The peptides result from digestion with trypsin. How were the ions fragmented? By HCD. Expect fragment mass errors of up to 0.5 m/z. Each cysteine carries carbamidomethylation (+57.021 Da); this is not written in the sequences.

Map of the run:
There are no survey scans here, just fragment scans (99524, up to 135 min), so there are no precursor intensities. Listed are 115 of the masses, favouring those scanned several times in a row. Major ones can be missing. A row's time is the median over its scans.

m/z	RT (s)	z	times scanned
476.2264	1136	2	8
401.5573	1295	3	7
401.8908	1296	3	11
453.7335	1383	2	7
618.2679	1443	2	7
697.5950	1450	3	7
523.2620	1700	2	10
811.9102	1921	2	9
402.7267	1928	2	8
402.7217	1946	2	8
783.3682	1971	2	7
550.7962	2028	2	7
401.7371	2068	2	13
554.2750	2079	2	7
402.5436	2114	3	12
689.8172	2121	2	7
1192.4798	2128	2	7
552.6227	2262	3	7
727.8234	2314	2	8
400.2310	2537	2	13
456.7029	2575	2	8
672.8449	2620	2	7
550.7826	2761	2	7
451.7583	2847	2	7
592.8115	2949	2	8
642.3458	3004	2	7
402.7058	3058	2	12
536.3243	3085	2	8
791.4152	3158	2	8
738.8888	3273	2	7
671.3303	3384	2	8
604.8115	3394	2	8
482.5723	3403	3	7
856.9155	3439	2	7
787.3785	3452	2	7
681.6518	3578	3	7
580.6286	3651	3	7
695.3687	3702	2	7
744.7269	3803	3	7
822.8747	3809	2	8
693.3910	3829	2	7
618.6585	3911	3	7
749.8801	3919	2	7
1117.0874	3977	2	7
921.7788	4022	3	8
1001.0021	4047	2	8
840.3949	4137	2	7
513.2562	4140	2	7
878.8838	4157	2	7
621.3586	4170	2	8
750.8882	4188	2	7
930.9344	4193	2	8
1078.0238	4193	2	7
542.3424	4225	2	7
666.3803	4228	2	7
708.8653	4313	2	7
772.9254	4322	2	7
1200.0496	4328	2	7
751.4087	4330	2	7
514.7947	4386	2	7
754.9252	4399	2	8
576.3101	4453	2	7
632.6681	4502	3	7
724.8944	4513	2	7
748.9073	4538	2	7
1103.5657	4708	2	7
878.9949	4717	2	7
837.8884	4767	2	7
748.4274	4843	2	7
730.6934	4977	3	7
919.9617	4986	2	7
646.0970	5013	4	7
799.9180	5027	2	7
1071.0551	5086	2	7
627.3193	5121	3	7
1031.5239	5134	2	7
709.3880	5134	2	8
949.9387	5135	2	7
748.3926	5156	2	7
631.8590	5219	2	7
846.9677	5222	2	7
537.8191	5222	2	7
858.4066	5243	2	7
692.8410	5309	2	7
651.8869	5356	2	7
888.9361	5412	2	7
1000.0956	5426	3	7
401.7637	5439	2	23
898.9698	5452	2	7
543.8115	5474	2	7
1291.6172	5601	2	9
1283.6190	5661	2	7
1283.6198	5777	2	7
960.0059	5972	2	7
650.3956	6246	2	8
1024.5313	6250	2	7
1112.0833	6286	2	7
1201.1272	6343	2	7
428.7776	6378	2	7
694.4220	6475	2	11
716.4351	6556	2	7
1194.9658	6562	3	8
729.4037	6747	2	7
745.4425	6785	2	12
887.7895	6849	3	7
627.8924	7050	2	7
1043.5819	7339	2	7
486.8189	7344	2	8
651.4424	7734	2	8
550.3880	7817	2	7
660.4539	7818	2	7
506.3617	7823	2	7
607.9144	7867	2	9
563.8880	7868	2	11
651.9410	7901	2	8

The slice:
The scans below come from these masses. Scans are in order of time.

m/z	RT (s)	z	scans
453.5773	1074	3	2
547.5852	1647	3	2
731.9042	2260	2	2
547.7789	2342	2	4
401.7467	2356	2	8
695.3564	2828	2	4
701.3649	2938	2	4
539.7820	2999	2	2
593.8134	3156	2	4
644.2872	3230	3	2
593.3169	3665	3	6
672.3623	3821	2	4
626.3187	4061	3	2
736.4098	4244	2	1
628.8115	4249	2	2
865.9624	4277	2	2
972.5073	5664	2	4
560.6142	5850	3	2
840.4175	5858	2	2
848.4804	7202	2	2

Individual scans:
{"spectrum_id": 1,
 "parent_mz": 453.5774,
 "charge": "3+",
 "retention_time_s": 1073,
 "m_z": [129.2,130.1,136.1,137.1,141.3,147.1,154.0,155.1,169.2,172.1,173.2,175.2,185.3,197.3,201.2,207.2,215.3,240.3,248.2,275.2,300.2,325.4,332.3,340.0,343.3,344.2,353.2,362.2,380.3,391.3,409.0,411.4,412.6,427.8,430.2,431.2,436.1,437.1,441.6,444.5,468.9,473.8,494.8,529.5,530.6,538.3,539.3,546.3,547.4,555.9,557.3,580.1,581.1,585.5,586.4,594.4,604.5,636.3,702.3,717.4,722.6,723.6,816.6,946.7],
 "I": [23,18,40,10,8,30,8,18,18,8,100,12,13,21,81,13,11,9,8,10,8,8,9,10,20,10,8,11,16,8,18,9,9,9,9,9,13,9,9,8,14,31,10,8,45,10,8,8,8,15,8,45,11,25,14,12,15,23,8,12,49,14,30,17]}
Fragment annotation: 147.1 (y(1)), 343.3 (y(3)), 172.1 (y(3) 2+), 585.5 (y(6)), 722.6 (y(7)), 362.2 (y(7) 2+), 946.7 (y(9)), 473.8 (y(9) 2+), 530.6 (y(10) 2+), 580.1 (y(11) 2+), 201.2 (b(2)), 300.2 (b(3)), 557.3 (b(11) 2+), 129.2 (y(1)-H2O), 325.4 (y(3)-H2O), 173.2 (a(2)), 430.2 (y(8) 2+ or y(12) 3+), 723.6 (y(7) 13C)
Peptide: AEVLSHHGGQPVK
Reliability: 0.99
Next best: none

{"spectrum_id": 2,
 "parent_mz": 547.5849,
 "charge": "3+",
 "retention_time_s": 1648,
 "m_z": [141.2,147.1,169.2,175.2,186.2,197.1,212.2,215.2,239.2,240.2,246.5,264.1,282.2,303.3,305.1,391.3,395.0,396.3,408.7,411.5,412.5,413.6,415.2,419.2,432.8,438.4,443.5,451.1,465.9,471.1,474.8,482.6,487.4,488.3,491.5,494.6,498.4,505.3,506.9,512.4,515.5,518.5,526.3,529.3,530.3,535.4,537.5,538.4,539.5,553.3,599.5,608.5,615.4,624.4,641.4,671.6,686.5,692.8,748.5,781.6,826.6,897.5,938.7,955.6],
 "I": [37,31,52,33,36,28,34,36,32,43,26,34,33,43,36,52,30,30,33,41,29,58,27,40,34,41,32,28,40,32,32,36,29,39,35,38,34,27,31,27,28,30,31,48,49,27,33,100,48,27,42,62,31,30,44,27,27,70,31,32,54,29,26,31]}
Fragment annotation: 175.2 (y(1)), 411.5 (y(3)), 526.3 (y(4)), 641.4 (y(5)), 826.6 (y(7)), 955.6 (y(8)), 282.2 (b(3)), 615.4 (b(6)), 686.5 (b(7)), 408.7 (b(8) 2+), 624.4 (y(5)-NH3), 671.6 (y(12)-H2O 2+)
Peptide: SGHSFVAEGQDDHVR
Reliability: 0.99
Next best: none

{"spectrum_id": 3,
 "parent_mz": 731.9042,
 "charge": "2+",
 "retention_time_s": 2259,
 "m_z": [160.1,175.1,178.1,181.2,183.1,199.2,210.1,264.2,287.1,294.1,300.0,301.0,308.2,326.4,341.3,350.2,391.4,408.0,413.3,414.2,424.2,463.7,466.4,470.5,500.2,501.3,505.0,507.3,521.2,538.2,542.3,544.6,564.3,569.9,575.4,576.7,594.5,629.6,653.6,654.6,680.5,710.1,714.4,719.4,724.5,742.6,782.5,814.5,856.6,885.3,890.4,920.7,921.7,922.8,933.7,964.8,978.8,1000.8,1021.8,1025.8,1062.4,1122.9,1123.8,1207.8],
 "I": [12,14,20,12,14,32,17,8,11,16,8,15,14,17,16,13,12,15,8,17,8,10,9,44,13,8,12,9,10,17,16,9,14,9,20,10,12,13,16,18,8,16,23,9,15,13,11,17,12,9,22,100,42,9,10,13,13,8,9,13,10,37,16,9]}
Fragment annotation: 175.1 (y(1)), 653.6 (y(7)), 724.5 (y(8)), 920.7 (y(10)), 1021.8 (y(11)), 1122.9 (y(12)), 341.3 (b(4)), 978.8 (b(11)), 326.4 (y(3)-NH3), 424.2 (b(5)-H2O), 414.2 (y(4) or a(5)), 921.7 (y(10) 13C), 1123.8 (y(12) 13C)
Peptide: AAPTTTPVAPAAAPAR
Reliability: 0.99
Next best: none

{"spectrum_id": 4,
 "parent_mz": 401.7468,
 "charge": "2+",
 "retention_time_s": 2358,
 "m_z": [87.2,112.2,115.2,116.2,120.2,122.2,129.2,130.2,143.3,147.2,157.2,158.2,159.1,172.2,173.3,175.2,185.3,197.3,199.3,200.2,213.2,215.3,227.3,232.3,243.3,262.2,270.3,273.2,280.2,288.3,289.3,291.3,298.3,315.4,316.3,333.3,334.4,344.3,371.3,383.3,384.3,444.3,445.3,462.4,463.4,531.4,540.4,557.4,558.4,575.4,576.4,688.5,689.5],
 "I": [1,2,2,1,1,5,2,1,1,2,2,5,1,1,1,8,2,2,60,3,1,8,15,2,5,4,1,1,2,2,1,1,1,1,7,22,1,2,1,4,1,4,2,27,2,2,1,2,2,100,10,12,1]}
Fragment annotation: 175.2 (y(1)), 232.3 (y(2)), 333.3 (y(3)), 462.4 (y(4)), 575.4 (y(5)), 288.3 (y(5) 2+), 688.5 (y(6)), 227.3 (b(2)), 158.2 (y(1)-NH3), 215.3 (y(2)-NH3), 316.3 (y(3)-NH3), 444.3 (y(4)-H2O), 558.4 (y(5)-NH3), 199.3 (a(2)), 463.4 (y(4) 13C), 576.4 (y(5) 13C), 689.5 (y(6) 13C)
Peptide: LIIETGR via the M+1 peak
Reliability: 0.99
Next best: none

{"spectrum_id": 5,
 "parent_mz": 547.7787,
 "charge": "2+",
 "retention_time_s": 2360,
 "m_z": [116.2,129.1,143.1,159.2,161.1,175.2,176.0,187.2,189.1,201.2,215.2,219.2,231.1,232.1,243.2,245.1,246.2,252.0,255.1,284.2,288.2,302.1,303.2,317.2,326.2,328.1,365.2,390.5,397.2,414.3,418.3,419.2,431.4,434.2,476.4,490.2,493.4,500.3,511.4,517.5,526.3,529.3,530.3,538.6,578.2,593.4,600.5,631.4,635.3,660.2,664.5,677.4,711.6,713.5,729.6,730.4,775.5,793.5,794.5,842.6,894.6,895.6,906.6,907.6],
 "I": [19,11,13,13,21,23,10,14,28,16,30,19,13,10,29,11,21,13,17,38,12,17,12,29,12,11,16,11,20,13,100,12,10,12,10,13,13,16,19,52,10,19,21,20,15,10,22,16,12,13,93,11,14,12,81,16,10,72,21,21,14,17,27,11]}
Fragment annotation: 175.2 (y(1)), 246.2 (y(2)), 317.2 (y(3)), 418.3 (y(4)), 517.5 (y(5)), 664.5 (y(6)), 793.5 (y(7)), 906.6 (y(8)), 189.1 (b(2)), 302.1 (b(3)), 431.4 (b(4)), 677.4 (b(6)), 500.3 (y(5)-NH3), 284.2 (b(3)-H2O), 161.1 (a(2)), 419.2 (y(4) 13C), 794.5 (y(7) 13C), 907.6 (y(8) 13C)
Peptide: STLEM[Oxidation]VTAAR
Reliability: 0.99
Next best: none

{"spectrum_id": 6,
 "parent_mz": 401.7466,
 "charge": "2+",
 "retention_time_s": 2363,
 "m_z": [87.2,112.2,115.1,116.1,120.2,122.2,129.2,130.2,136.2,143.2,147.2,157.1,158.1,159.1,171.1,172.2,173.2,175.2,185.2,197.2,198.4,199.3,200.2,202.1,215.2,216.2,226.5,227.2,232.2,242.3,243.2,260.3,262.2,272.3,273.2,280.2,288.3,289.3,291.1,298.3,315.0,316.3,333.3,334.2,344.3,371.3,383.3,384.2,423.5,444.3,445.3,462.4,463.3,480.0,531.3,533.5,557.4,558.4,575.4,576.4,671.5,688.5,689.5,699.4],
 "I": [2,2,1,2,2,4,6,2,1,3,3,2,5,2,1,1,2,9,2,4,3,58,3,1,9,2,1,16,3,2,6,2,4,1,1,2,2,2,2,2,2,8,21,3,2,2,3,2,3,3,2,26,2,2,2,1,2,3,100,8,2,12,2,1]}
Fragment annotation: 175.2 (y(1)), 232.2 (y(2)), 333.3 (y(3)), 462.4 (y(4)), 575.4 (y(5)), 688.5 (y(6)), 227.2 (b(2)), 157.1 (y(1)-H2O), 158.1 (y(1)-NH3), 215.2 (y(2)-NH3), 316.3 (y(3)-NH3), 444.3 (y(4)-H2O), 558.4 (y(5)-NH3), 199.3 (a(2)), 463.3 (y(4) 13C), 576.4 (y(5) 13C), 689.5 (y(6) 13C)
Peptide: LIIETGR via the M+1 peak
Reliability: 0.99
Next best: none

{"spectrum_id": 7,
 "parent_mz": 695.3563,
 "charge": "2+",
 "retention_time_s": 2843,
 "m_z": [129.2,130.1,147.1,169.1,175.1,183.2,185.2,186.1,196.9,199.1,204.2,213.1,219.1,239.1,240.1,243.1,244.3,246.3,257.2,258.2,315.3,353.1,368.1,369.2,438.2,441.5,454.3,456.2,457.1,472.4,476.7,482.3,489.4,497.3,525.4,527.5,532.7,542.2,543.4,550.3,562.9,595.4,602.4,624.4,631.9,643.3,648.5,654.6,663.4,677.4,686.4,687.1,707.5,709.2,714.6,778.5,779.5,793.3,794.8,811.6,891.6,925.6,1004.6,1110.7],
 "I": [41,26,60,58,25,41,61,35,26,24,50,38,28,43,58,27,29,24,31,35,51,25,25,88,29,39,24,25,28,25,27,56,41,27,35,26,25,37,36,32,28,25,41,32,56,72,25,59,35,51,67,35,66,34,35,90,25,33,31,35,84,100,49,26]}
Fragment annotation: 147.1 (y(1)), 246.3 (y(2)), 489.4 (y(4)), 707.5 (y(6)), 778.5 (y(7)), 891.6 (y(8)), 1004.6 (y(9)), 257.2 (b(2)), 129.2 (y(1)-H2O), 368.1 (b(3)-H2O), 369.2 (b(3)-NH3), 482.3 (b(4)-NH3), 595.4 (b(5)-NH3), 686.4 (parent-H2O 2+), 779.5 (y(7) 13C)
Peptide: QQELLAAM[Oxidation]DQVK
Reliability: 0.99
Next best: none

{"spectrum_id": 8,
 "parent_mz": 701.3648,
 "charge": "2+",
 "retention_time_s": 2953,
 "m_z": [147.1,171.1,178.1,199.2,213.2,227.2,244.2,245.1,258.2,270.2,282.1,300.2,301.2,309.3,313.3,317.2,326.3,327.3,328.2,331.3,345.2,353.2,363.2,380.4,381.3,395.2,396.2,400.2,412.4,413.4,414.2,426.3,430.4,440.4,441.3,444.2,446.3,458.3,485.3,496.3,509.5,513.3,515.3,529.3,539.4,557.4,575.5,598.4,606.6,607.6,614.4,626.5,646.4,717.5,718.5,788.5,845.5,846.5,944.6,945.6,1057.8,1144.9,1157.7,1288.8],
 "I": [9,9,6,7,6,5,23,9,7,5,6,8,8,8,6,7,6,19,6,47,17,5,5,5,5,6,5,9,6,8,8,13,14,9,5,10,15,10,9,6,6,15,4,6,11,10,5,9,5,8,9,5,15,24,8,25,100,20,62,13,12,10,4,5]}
Fragment annotation: 147.1 (y(1)), 331.3 (y(3)), 446.3 (y(4)), 575.5 (y(5)), 646.4 (y(6)), 717.5 (y(7)), 788.5 (y(8)), 845.5 (y(9)), 944.6 (y(10)), 1057.8 (y(11)), 1144.9 (y(12)), 1288.8 (y(14)), 171.1 (b(2)), 258.2 (b(3)), 345.2 (b(4)), 458.3 (b(5)), 557.4 (b(6)), 614.4 (b(7)), 313.3 (y(3)-H2O), 327.3 (b(4)-H2O), 440.4 (b(5)-H2O), 539.4 (b(6)-H2O), 317.2 (a(4)), 430.4 (a(5)), 718.5 (y(7) 13C), 846.5 (y(9) 13C), 945.6 (y(10) 13C)
Peptide: IGSSLVGAAAEDPSK
Reliability: 0.99
Next best: none

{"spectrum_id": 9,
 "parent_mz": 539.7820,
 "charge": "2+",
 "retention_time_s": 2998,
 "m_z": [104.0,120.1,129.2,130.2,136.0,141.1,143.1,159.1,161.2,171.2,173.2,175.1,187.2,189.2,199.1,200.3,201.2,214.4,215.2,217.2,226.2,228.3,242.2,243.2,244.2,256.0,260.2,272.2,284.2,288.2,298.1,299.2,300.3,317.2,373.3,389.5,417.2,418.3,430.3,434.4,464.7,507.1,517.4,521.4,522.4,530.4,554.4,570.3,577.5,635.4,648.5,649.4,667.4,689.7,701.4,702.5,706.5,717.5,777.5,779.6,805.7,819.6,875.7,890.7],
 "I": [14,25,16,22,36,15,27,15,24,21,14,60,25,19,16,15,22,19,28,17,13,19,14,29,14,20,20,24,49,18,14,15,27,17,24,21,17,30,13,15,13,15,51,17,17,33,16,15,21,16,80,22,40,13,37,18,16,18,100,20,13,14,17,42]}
Relative to scan 5, the neutral mass is about 15.99 Da lighter. Recurring here: that scan's b(2), y(1), y(3), y(4) and y(5). Shifted by that mass: that scan's y(6) to 648.5, y(7) to 777.5, y(8) to 890.7.
Fragment annotation: 175.1 (y(1)), 317.2 (y(3)), 418.3 (y(4)), 517.4 (y(5)), 648.5 (y(6)), 777.5 (y(7)), 389.5 (y(7) 2+), 890.7 (y(8)), 189.2 (b(2)), 228.3 (y(2)-H2O), 171.2 (b(2)-H2O), 284.2 (b(3)-H2O), 161.2 (a(2)), 530.4 (parent-H2O 2+), 104.0 (immonium M), 649.4 (y(6) 13C)
Peptide: STLEMVTAAR
Reliability: 0.99
Next best: none

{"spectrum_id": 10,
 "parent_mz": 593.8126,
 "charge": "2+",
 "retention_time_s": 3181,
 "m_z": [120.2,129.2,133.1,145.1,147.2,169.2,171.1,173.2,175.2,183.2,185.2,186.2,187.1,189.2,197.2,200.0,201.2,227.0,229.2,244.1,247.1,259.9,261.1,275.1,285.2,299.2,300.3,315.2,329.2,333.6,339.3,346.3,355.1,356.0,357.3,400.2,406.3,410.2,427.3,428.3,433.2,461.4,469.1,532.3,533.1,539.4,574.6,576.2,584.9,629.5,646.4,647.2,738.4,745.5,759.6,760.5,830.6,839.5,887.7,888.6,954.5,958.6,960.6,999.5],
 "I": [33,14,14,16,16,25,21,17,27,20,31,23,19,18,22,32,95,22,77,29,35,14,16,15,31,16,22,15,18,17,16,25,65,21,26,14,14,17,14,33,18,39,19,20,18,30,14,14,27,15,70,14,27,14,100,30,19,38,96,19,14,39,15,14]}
Fragment annotation: 175.2 (y(1)), 461.4 (y(4)), 532.3 (y(5)), 646.4 (y(6)), 759.6 (y(7)), 830.6 (y(8)), 887.7 (y(9)), 958.6 (y(10)), 229.2 (b(2)), 300.3 (b(3)), 357.3 (b(4)), 428.3 (b(5)), 339.3 (b(4)-H2O), 410.2 (b(5)-H2O), 201.2 (a(2)), 400.2 (a(5)), 584.9 (parent-H2O 2+), 760.5 (y(7) 13C), 888.6 (y(9) 13C)
Peptide: DLAGALNAGQTR
Reliability: 0.99
Next best: none

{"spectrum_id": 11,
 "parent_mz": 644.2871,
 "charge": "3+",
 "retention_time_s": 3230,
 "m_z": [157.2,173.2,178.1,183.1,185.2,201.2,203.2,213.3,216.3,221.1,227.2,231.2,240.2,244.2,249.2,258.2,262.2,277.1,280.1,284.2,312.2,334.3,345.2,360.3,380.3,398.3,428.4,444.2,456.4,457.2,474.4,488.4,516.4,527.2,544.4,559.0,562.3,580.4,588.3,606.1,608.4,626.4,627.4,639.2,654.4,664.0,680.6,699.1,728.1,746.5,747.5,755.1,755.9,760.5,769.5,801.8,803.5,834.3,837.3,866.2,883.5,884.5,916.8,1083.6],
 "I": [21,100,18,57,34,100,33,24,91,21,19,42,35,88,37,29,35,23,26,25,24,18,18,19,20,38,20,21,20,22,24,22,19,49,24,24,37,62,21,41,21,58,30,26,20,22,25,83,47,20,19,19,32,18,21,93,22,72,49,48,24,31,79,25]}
Fragment annotation: 244.2 (y(2)), 345.2 (y(3)), 728.1 (y(12) 2+), 801.8 (y(13) 2+), 866.2 (y(14) 2+), 916.8 (y(15) 2+), 201.2 (b(2)), 173.2 (a(2) or y(3) 2+), 588.3 (y(5)-H2O or b(5)-H2O), 654.4 (b(11)-H2O 2+ or y(11)-H2O 2+)
Peptide: VTEFEDAM[Oxidation]RDDFNTPK
Reliability: 0.90
Next best: none

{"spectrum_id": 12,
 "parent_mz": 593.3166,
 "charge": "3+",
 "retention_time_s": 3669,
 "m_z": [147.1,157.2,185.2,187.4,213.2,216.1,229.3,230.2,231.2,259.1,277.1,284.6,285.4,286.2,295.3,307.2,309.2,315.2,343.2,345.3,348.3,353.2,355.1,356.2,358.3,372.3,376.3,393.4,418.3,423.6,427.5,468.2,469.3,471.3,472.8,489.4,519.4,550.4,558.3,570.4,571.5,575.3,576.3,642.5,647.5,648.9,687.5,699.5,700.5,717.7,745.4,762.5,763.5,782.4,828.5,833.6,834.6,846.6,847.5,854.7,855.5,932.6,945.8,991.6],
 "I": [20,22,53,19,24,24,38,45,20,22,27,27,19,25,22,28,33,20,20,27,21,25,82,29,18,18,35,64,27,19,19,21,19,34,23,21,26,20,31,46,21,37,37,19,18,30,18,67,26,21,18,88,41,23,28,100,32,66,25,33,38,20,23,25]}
Fragment annotation: 147.1 (y(1)), 418.3 (y(4)), 519.4 (y(5)), 647.5 (y(6)), 762.5 (y(7)), 833.6 (y(8)), 932.6 (y(9)), 230.2 (b(2)), 358.3 (b(3)), 471.3 (b(4)), 570.4 (b(5)), 699.5 (b(6)), 846.6 (b(7)), 745.4 (y(7)-NH3), 213.2 (b(2)-NH3), 828.5 (b(7)-H2O), 571.5 (b(5) 13C), 700.5 (b(6) 13C), 763.5 (y(7) 13C), 834.6 (y(8) 13C), 847.5 (b(7) 13C)
Peptide: KTQLVEM[Oxidation]VADQTGLTK
Reliability: 0.99
Next best: none

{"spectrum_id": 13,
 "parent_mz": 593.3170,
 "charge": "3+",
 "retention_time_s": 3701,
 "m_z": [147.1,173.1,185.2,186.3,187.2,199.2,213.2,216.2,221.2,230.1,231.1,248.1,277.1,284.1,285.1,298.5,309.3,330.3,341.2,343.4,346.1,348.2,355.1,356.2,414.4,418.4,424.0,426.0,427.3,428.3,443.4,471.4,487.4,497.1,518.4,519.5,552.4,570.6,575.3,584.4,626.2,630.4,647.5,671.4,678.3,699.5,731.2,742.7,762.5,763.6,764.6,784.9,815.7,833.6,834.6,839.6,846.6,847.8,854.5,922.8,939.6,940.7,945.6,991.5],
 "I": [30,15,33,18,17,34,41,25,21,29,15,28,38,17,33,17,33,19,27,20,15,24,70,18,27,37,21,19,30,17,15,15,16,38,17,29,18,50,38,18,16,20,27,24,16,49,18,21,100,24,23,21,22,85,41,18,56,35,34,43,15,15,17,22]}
The same precursor as scan 12. Shared peaks include that scan's b(6), b(7), y(1), y(4), y(5), y(6), y(7) and y(8).
Fragment annotation: 147.1 (y(1)), 248.1 (y(2)), 418.4 (y(4)), 519.5 (y(5)), 647.5 (y(6)), 762.5 (y(7)), 833.6 (y(8)), 471.4 (b(4)), 570.6 (b(5)), 699.5 (b(6)), 846.6 (b(7)), 424.0 (b(7) 2+), 945.6 (b(8)), 343.4 (y(3)-H2O), 552.4 (b(5)-H2O), 330.3 (a(3)), 443.4 (a(4)), 230.1 (b(2) or y(2)-H2O), 630.4 (b(11) 2+ or y(6)-NH3), 763.6 (y(7) 13C), 834.6 (y(8) 13C), 847.8 (b(7) 13C)
Peptide: KTQLVEM[Oxidation]VADQTGLTK
Reliability: 0.99
Next best: none

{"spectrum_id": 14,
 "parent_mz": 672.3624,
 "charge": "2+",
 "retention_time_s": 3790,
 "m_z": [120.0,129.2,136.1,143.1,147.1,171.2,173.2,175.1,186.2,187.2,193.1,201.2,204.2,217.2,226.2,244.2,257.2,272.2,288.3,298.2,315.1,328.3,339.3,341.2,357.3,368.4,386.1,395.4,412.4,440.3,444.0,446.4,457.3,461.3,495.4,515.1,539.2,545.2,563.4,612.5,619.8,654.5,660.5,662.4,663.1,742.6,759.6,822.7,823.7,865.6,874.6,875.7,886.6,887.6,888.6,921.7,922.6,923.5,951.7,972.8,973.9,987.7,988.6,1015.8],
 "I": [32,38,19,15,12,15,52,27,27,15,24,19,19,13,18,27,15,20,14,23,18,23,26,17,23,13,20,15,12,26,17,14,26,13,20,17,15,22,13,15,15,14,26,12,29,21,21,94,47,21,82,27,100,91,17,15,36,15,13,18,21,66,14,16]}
Fragment annotation: 147.1 (y(1)), 660.5 (y(6)), 759.6 (y(7)), 874.6 (y(8)), 987.7 (y(9)), 244.2 (b(3)), 357.3 (b(4)), 226.2 (b(3)-H2O), 339.3 (b(4)-H2O), 129.2 (a(2)), 875.7 (y(8) 13C), 988.6 (y(9) 13C)
Peptide: GVSLIDVDGNQVK
Reliability: 0.99
Next best: none

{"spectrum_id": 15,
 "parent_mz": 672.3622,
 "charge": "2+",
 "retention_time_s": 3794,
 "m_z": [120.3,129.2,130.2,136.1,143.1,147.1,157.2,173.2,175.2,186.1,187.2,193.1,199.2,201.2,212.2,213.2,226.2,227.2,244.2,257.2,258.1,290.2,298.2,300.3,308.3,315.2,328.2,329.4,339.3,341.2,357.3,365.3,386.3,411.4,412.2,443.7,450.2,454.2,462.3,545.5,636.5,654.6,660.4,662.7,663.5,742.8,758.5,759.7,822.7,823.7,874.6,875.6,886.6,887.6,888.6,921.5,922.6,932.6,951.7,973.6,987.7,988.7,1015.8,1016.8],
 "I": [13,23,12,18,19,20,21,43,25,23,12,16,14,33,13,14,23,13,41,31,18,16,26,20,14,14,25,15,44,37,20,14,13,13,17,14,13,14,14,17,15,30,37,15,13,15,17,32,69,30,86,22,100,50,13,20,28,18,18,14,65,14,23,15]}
The same precursor as scan 14 and at about the same time. Shared peaks include that scan's b(3), b(4), y(1), y(6), y(7), y(8) and y(9).
Fragment annotation: 147.1 (y(1)), 545.5 (y(5)), 660.4 (y(6)), 759.7 (y(7)), 874.6 (y(8)), 987.7 (y(9)), 157.2 (b(2)), 244.2 (b(3)), 357.3 (b(4)), 226.2 (b(3)-H2O), 339.3 (b(4)-H2O), 129.2 (a(2) or y(1)-H2O), 875.6 (y(8) 13C), 988.7 (y(9) 13C)
Peptide: GVSLIDVDGNQVK
Reliability: 0.98
Next best: none

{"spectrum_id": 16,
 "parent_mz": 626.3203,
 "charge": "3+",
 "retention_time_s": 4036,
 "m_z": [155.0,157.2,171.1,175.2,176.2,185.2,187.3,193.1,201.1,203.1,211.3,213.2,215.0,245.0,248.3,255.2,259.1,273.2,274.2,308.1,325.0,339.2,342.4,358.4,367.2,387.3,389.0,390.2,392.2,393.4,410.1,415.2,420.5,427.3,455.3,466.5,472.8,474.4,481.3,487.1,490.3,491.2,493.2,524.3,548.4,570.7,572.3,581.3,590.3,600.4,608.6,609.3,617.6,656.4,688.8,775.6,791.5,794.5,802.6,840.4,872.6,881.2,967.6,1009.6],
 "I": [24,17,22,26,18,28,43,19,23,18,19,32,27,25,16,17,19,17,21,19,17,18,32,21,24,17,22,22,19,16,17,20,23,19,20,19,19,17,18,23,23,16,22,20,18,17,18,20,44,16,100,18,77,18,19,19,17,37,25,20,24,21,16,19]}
Fragment annotation: none made
Peptide: no confident match

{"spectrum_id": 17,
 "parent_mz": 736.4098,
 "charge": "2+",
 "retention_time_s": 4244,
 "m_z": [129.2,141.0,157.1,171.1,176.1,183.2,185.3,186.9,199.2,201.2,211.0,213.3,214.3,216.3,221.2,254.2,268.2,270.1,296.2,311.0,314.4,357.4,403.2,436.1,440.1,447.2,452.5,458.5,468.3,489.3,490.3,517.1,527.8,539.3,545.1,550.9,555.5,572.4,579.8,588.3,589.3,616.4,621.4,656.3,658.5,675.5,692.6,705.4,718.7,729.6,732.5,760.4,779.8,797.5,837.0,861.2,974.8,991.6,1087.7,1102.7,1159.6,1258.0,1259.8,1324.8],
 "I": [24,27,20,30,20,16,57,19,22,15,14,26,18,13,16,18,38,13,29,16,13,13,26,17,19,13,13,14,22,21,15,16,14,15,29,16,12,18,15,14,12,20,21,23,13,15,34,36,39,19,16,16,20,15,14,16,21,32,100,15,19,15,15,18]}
Fragment annotation: 705.4 (y(7)), 1087.7 (y(11)), 1259.8 (y(13)), 213.3 (b(2)), 314.4 (b(3)), 157.1 (y(1)-H2O), 296.2 (b(3)-H2O), 185.3 (a(2)), 357.4 (a(4))
Peptide: VITAPDGITGLTSAR
Reliability: 0.45
Next best: none

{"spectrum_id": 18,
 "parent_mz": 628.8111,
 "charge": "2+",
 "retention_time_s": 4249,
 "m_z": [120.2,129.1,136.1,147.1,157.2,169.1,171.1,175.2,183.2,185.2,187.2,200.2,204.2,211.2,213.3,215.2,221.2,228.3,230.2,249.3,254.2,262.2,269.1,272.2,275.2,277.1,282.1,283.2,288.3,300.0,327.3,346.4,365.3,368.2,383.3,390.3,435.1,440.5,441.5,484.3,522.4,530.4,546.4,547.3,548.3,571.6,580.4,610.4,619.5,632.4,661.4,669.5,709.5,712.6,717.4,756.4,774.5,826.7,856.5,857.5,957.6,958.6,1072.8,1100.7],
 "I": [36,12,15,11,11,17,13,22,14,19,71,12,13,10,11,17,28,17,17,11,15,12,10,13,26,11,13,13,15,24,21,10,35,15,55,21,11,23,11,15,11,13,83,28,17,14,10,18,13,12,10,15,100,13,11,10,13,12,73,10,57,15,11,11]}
Fragment annotation: 147.1 (y(1)), 204.2 (y(2)), 275.2 (y(3)), 390.3 (y(4)), 546.4 (y(6)), 709.5 (y(7)), 856.5 (y(8)), 957.6 (y(9)), 187.2 (b(2)), 129.1 (y(1)-H2O), 169.1 (b(2)-H2O), 383.3 (b(4)-H2O), 530.4 (b(5)-H2O), 272.2 (a(3)), 120.2 (immonium F), 136.1 (immonium Y), 547.3 (y(6) 13C), 857.5 (y(8) 13C), 958.6 (y(9) 13C)
Peptide: EGLTFYGVDAGK
Reliability: 0.99
Next best: none

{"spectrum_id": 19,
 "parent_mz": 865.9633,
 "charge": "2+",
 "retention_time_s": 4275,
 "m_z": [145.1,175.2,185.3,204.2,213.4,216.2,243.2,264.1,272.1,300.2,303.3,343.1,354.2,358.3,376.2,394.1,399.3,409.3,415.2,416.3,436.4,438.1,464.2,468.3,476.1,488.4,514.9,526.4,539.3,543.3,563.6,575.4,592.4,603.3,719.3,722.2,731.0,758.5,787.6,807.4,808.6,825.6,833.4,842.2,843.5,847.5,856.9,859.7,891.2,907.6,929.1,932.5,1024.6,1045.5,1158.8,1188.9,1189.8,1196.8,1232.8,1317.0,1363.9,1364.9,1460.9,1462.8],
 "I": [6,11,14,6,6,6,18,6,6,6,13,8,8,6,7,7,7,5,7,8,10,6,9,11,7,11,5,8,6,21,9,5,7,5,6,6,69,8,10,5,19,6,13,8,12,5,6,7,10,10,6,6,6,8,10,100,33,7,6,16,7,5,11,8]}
Fragment annotation: 175.2 (y(1)), 409.3 (y(3)), 808.6 (y(8)), 907.6 (y(9)), 1188.9 (y(12)), 1317.0 (y(13)), 415.2 (b(4)), 543.3 (b(5)), 526.4 (b(5)-NH3), 145.1 (a(2)), 1189.8 (y(12) 13C)
Peptide: TANQQPALVAASVAAYR
Reliability: 0.90
Next best: none

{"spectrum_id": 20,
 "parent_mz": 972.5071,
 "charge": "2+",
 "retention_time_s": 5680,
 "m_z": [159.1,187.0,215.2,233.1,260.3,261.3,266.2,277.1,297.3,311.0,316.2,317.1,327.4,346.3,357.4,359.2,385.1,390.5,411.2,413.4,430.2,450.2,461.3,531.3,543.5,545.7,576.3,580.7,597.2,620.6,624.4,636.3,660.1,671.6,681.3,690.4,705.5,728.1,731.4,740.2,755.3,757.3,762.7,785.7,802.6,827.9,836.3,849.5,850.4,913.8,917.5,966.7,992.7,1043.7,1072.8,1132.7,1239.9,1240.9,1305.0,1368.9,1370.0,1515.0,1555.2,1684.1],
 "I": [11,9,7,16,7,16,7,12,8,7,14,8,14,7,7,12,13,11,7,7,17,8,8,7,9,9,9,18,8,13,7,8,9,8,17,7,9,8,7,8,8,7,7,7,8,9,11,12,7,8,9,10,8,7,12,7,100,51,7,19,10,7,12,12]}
Fragment annotation: 359.2 (y(3)), 430.2 (y(4)), 543.5 (y(5)), 785.7 (y(7)), 913.8 (y(8)), 1239.9 (y(11)), 620.6 (y(11) 2+), 1368.9 (y(12)), 1555.2 (y(14)), 1684.1 (y(15)), 261.3 (b(2)), 390.5 (b(3)), 576.3 (b(5)), 705.5 (b(6)), 802.6 (b(7)), 1515.0 (b(13)), 413.4 (y(4)-NH3), 233.1 (a(2)), 1240.9 (y(11) 13C), 1370.0 (y(12) 13C)
Peptide: FLEGEEPTQQELIAAIR
Reliability: 0.99
Next best: none

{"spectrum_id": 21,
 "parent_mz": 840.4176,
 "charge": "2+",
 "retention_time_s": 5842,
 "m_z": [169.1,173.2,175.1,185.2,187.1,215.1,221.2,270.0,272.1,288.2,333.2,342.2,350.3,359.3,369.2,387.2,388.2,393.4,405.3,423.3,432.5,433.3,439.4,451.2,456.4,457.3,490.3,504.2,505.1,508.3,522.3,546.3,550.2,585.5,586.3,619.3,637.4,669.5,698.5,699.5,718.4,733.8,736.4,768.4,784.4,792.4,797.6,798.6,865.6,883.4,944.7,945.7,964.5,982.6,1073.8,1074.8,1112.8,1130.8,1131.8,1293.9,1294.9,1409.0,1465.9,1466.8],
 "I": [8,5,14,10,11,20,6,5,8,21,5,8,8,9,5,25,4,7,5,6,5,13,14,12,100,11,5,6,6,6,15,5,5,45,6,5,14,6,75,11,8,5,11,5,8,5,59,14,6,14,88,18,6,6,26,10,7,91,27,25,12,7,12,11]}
Fragment annotation: 175.1 (y(1)), 456.4 (y(4)), 585.5 (y(5)), 698.5 (y(6)), 797.6 (y(7)), 944.7 (y(8)), 1073.8 (y(9)), 1130.8 (y(10)), 1293.9 (y(11)), 1465.9 (y(13)), 215.1 (b(2)), 272.1 (b(3)), 387.2 (b(4)), 550.2 (b(5)), 736.4 (b(7)), 883.4 (b(8)), 982.6 (b(9)), 342.2 (y(3)-NH3), 439.4 (y(4)-NH3), 1112.8 (y(10)-H2O), 369.2 (b(4)-H2O), 718.4 (b(7)-H2O), 865.6 (b(8)-H2O), 964.5 (b(9)-H2O), 187.1 (a(2)), 522.3 (a(5)), 359.3 (a(4) or y(3)), 388.2 (b(4) 13C), 457.3 (y(4) 13C), 586.3 (y(5) 13C), 699.5 (y(6) 13C), 798.6 (y(7) 13C), 945.7 (y(8) 13C), 1074.8 (y(9) 13C), 1131.8 (y(10) 13C), 1294.9 (y(11) 13C), 1466.8 (y(13) 13C)
Peptide: VDGDYGEFVLEPLAR
Reliability: 0.99
Next best: none

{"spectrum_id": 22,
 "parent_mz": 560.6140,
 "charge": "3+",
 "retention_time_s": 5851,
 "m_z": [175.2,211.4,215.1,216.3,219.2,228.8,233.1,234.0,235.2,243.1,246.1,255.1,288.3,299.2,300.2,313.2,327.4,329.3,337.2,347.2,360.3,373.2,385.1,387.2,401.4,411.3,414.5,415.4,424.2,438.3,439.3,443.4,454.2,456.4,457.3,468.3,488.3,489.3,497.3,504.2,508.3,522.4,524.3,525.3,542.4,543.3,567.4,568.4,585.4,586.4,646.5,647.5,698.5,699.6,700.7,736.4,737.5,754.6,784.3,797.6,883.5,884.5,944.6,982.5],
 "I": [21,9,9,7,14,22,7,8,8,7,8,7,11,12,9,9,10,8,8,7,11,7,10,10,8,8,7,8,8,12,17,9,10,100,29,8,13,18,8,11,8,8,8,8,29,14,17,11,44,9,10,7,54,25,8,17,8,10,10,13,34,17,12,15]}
The same neutral mass as scan 21, at another charge and at about the same time. Shared peaks include scan 21's b(8), b(9), y(1), y(4), y(5), y(6), y(7) and y(8).
Fragment annotation: 175.2 (y(1)), 246.1 (y(2)), 456.4 (y(4)), 228.8 (y(4) 2+), 585.4 (y(5)), 698.5 (y(6)), 797.6 (y(7)), 944.6 (y(8)), 215.1 (b(2)), 387.2 (b(4)), 736.4 (b(7)), 883.5 (b(8)), 982.5 (b(9)), 438.3 (y(4)-H2O), 439.3 (y(4)-NH3), 567.4 (y(5)-H2O), 457.3 (y(4) 13C), 586.4 (y(5) 13C), 699.6 (y(6) 13C), 737.5 (b(7) 13C), 884.5 (b(8) 13C)
Peptide: VDGDYGEFVLEPLAR
Reliability: 0.99
Next best: none

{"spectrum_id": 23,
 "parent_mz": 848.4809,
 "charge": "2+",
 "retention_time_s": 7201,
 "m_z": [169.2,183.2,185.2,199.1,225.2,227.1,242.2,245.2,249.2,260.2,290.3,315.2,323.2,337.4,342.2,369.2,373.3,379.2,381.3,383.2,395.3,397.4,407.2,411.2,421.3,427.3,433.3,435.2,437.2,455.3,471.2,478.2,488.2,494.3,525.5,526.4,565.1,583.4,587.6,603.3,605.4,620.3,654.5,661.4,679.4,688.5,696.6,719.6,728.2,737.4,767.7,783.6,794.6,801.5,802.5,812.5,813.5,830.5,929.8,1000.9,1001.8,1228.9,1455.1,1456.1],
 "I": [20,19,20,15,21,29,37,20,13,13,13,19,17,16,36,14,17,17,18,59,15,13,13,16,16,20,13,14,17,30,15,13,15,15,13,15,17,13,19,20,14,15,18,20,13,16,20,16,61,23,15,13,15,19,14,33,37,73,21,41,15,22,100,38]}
Fragment annotation: 260.2 (y(2)), 373.3 (y(3)), 488.2 (y(4)), 587.6 (y(5)), 688.5 (y(6)), 801.5 (y(7)), 929.8 (y(8)), 1000.9 (y(9)), 1228.9 (y(11)), 1455.1 (y(13)), 728.2 (y(13) 2+), 242.2 (b(2)), 583.4 (b(5)), 696.6 (b(6)), 767.7 (b(7)), 225.2 (b(2)-NH3), 679.4 (b(6)-NH3 or y(12) 2+), 1001.8 (y(9) 13C), 1456.1 (y(13) 13C)
Peptide: IQPEDIAQLTVDLLK
Reliability: 0.99
Next best: none

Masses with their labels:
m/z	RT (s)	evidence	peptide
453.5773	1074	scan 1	AEVLSHHGGQPVK
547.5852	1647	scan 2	SGHSFVAEGQDDHVR
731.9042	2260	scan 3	AAPTTTPVAPAAAPAR
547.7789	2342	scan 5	STLEM[Oxidation]VTAAR
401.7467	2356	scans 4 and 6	LIIETGR via the M+1 peak
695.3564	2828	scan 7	QQELLAAM[Oxidation]DQVK
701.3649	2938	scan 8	IGSSLVGAAAEDPSK
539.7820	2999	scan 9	STLEMVTAAR
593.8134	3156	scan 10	DLAGALNAGQTR
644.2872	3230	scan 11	VTEFEDAM[Oxidation]RDDFNTPK
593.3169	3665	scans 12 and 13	KTQLVEM[Oxidation]VADQTGLTK
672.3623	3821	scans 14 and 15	GVSLIDVDGNQVK
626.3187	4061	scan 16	unlabelled
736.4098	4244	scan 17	VITAPDGITGLTSAR (only a guess)
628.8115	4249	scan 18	EGLTFYGVDAGK
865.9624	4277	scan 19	TANQQPALVAASVAAYR
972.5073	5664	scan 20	FLEGEEPTQQELIAAIR
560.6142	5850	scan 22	VDGDYGEFVLEPLAR
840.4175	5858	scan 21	VDGDYGEFVLEPLAR
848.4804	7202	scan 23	IQPEDIAQLTVDLLK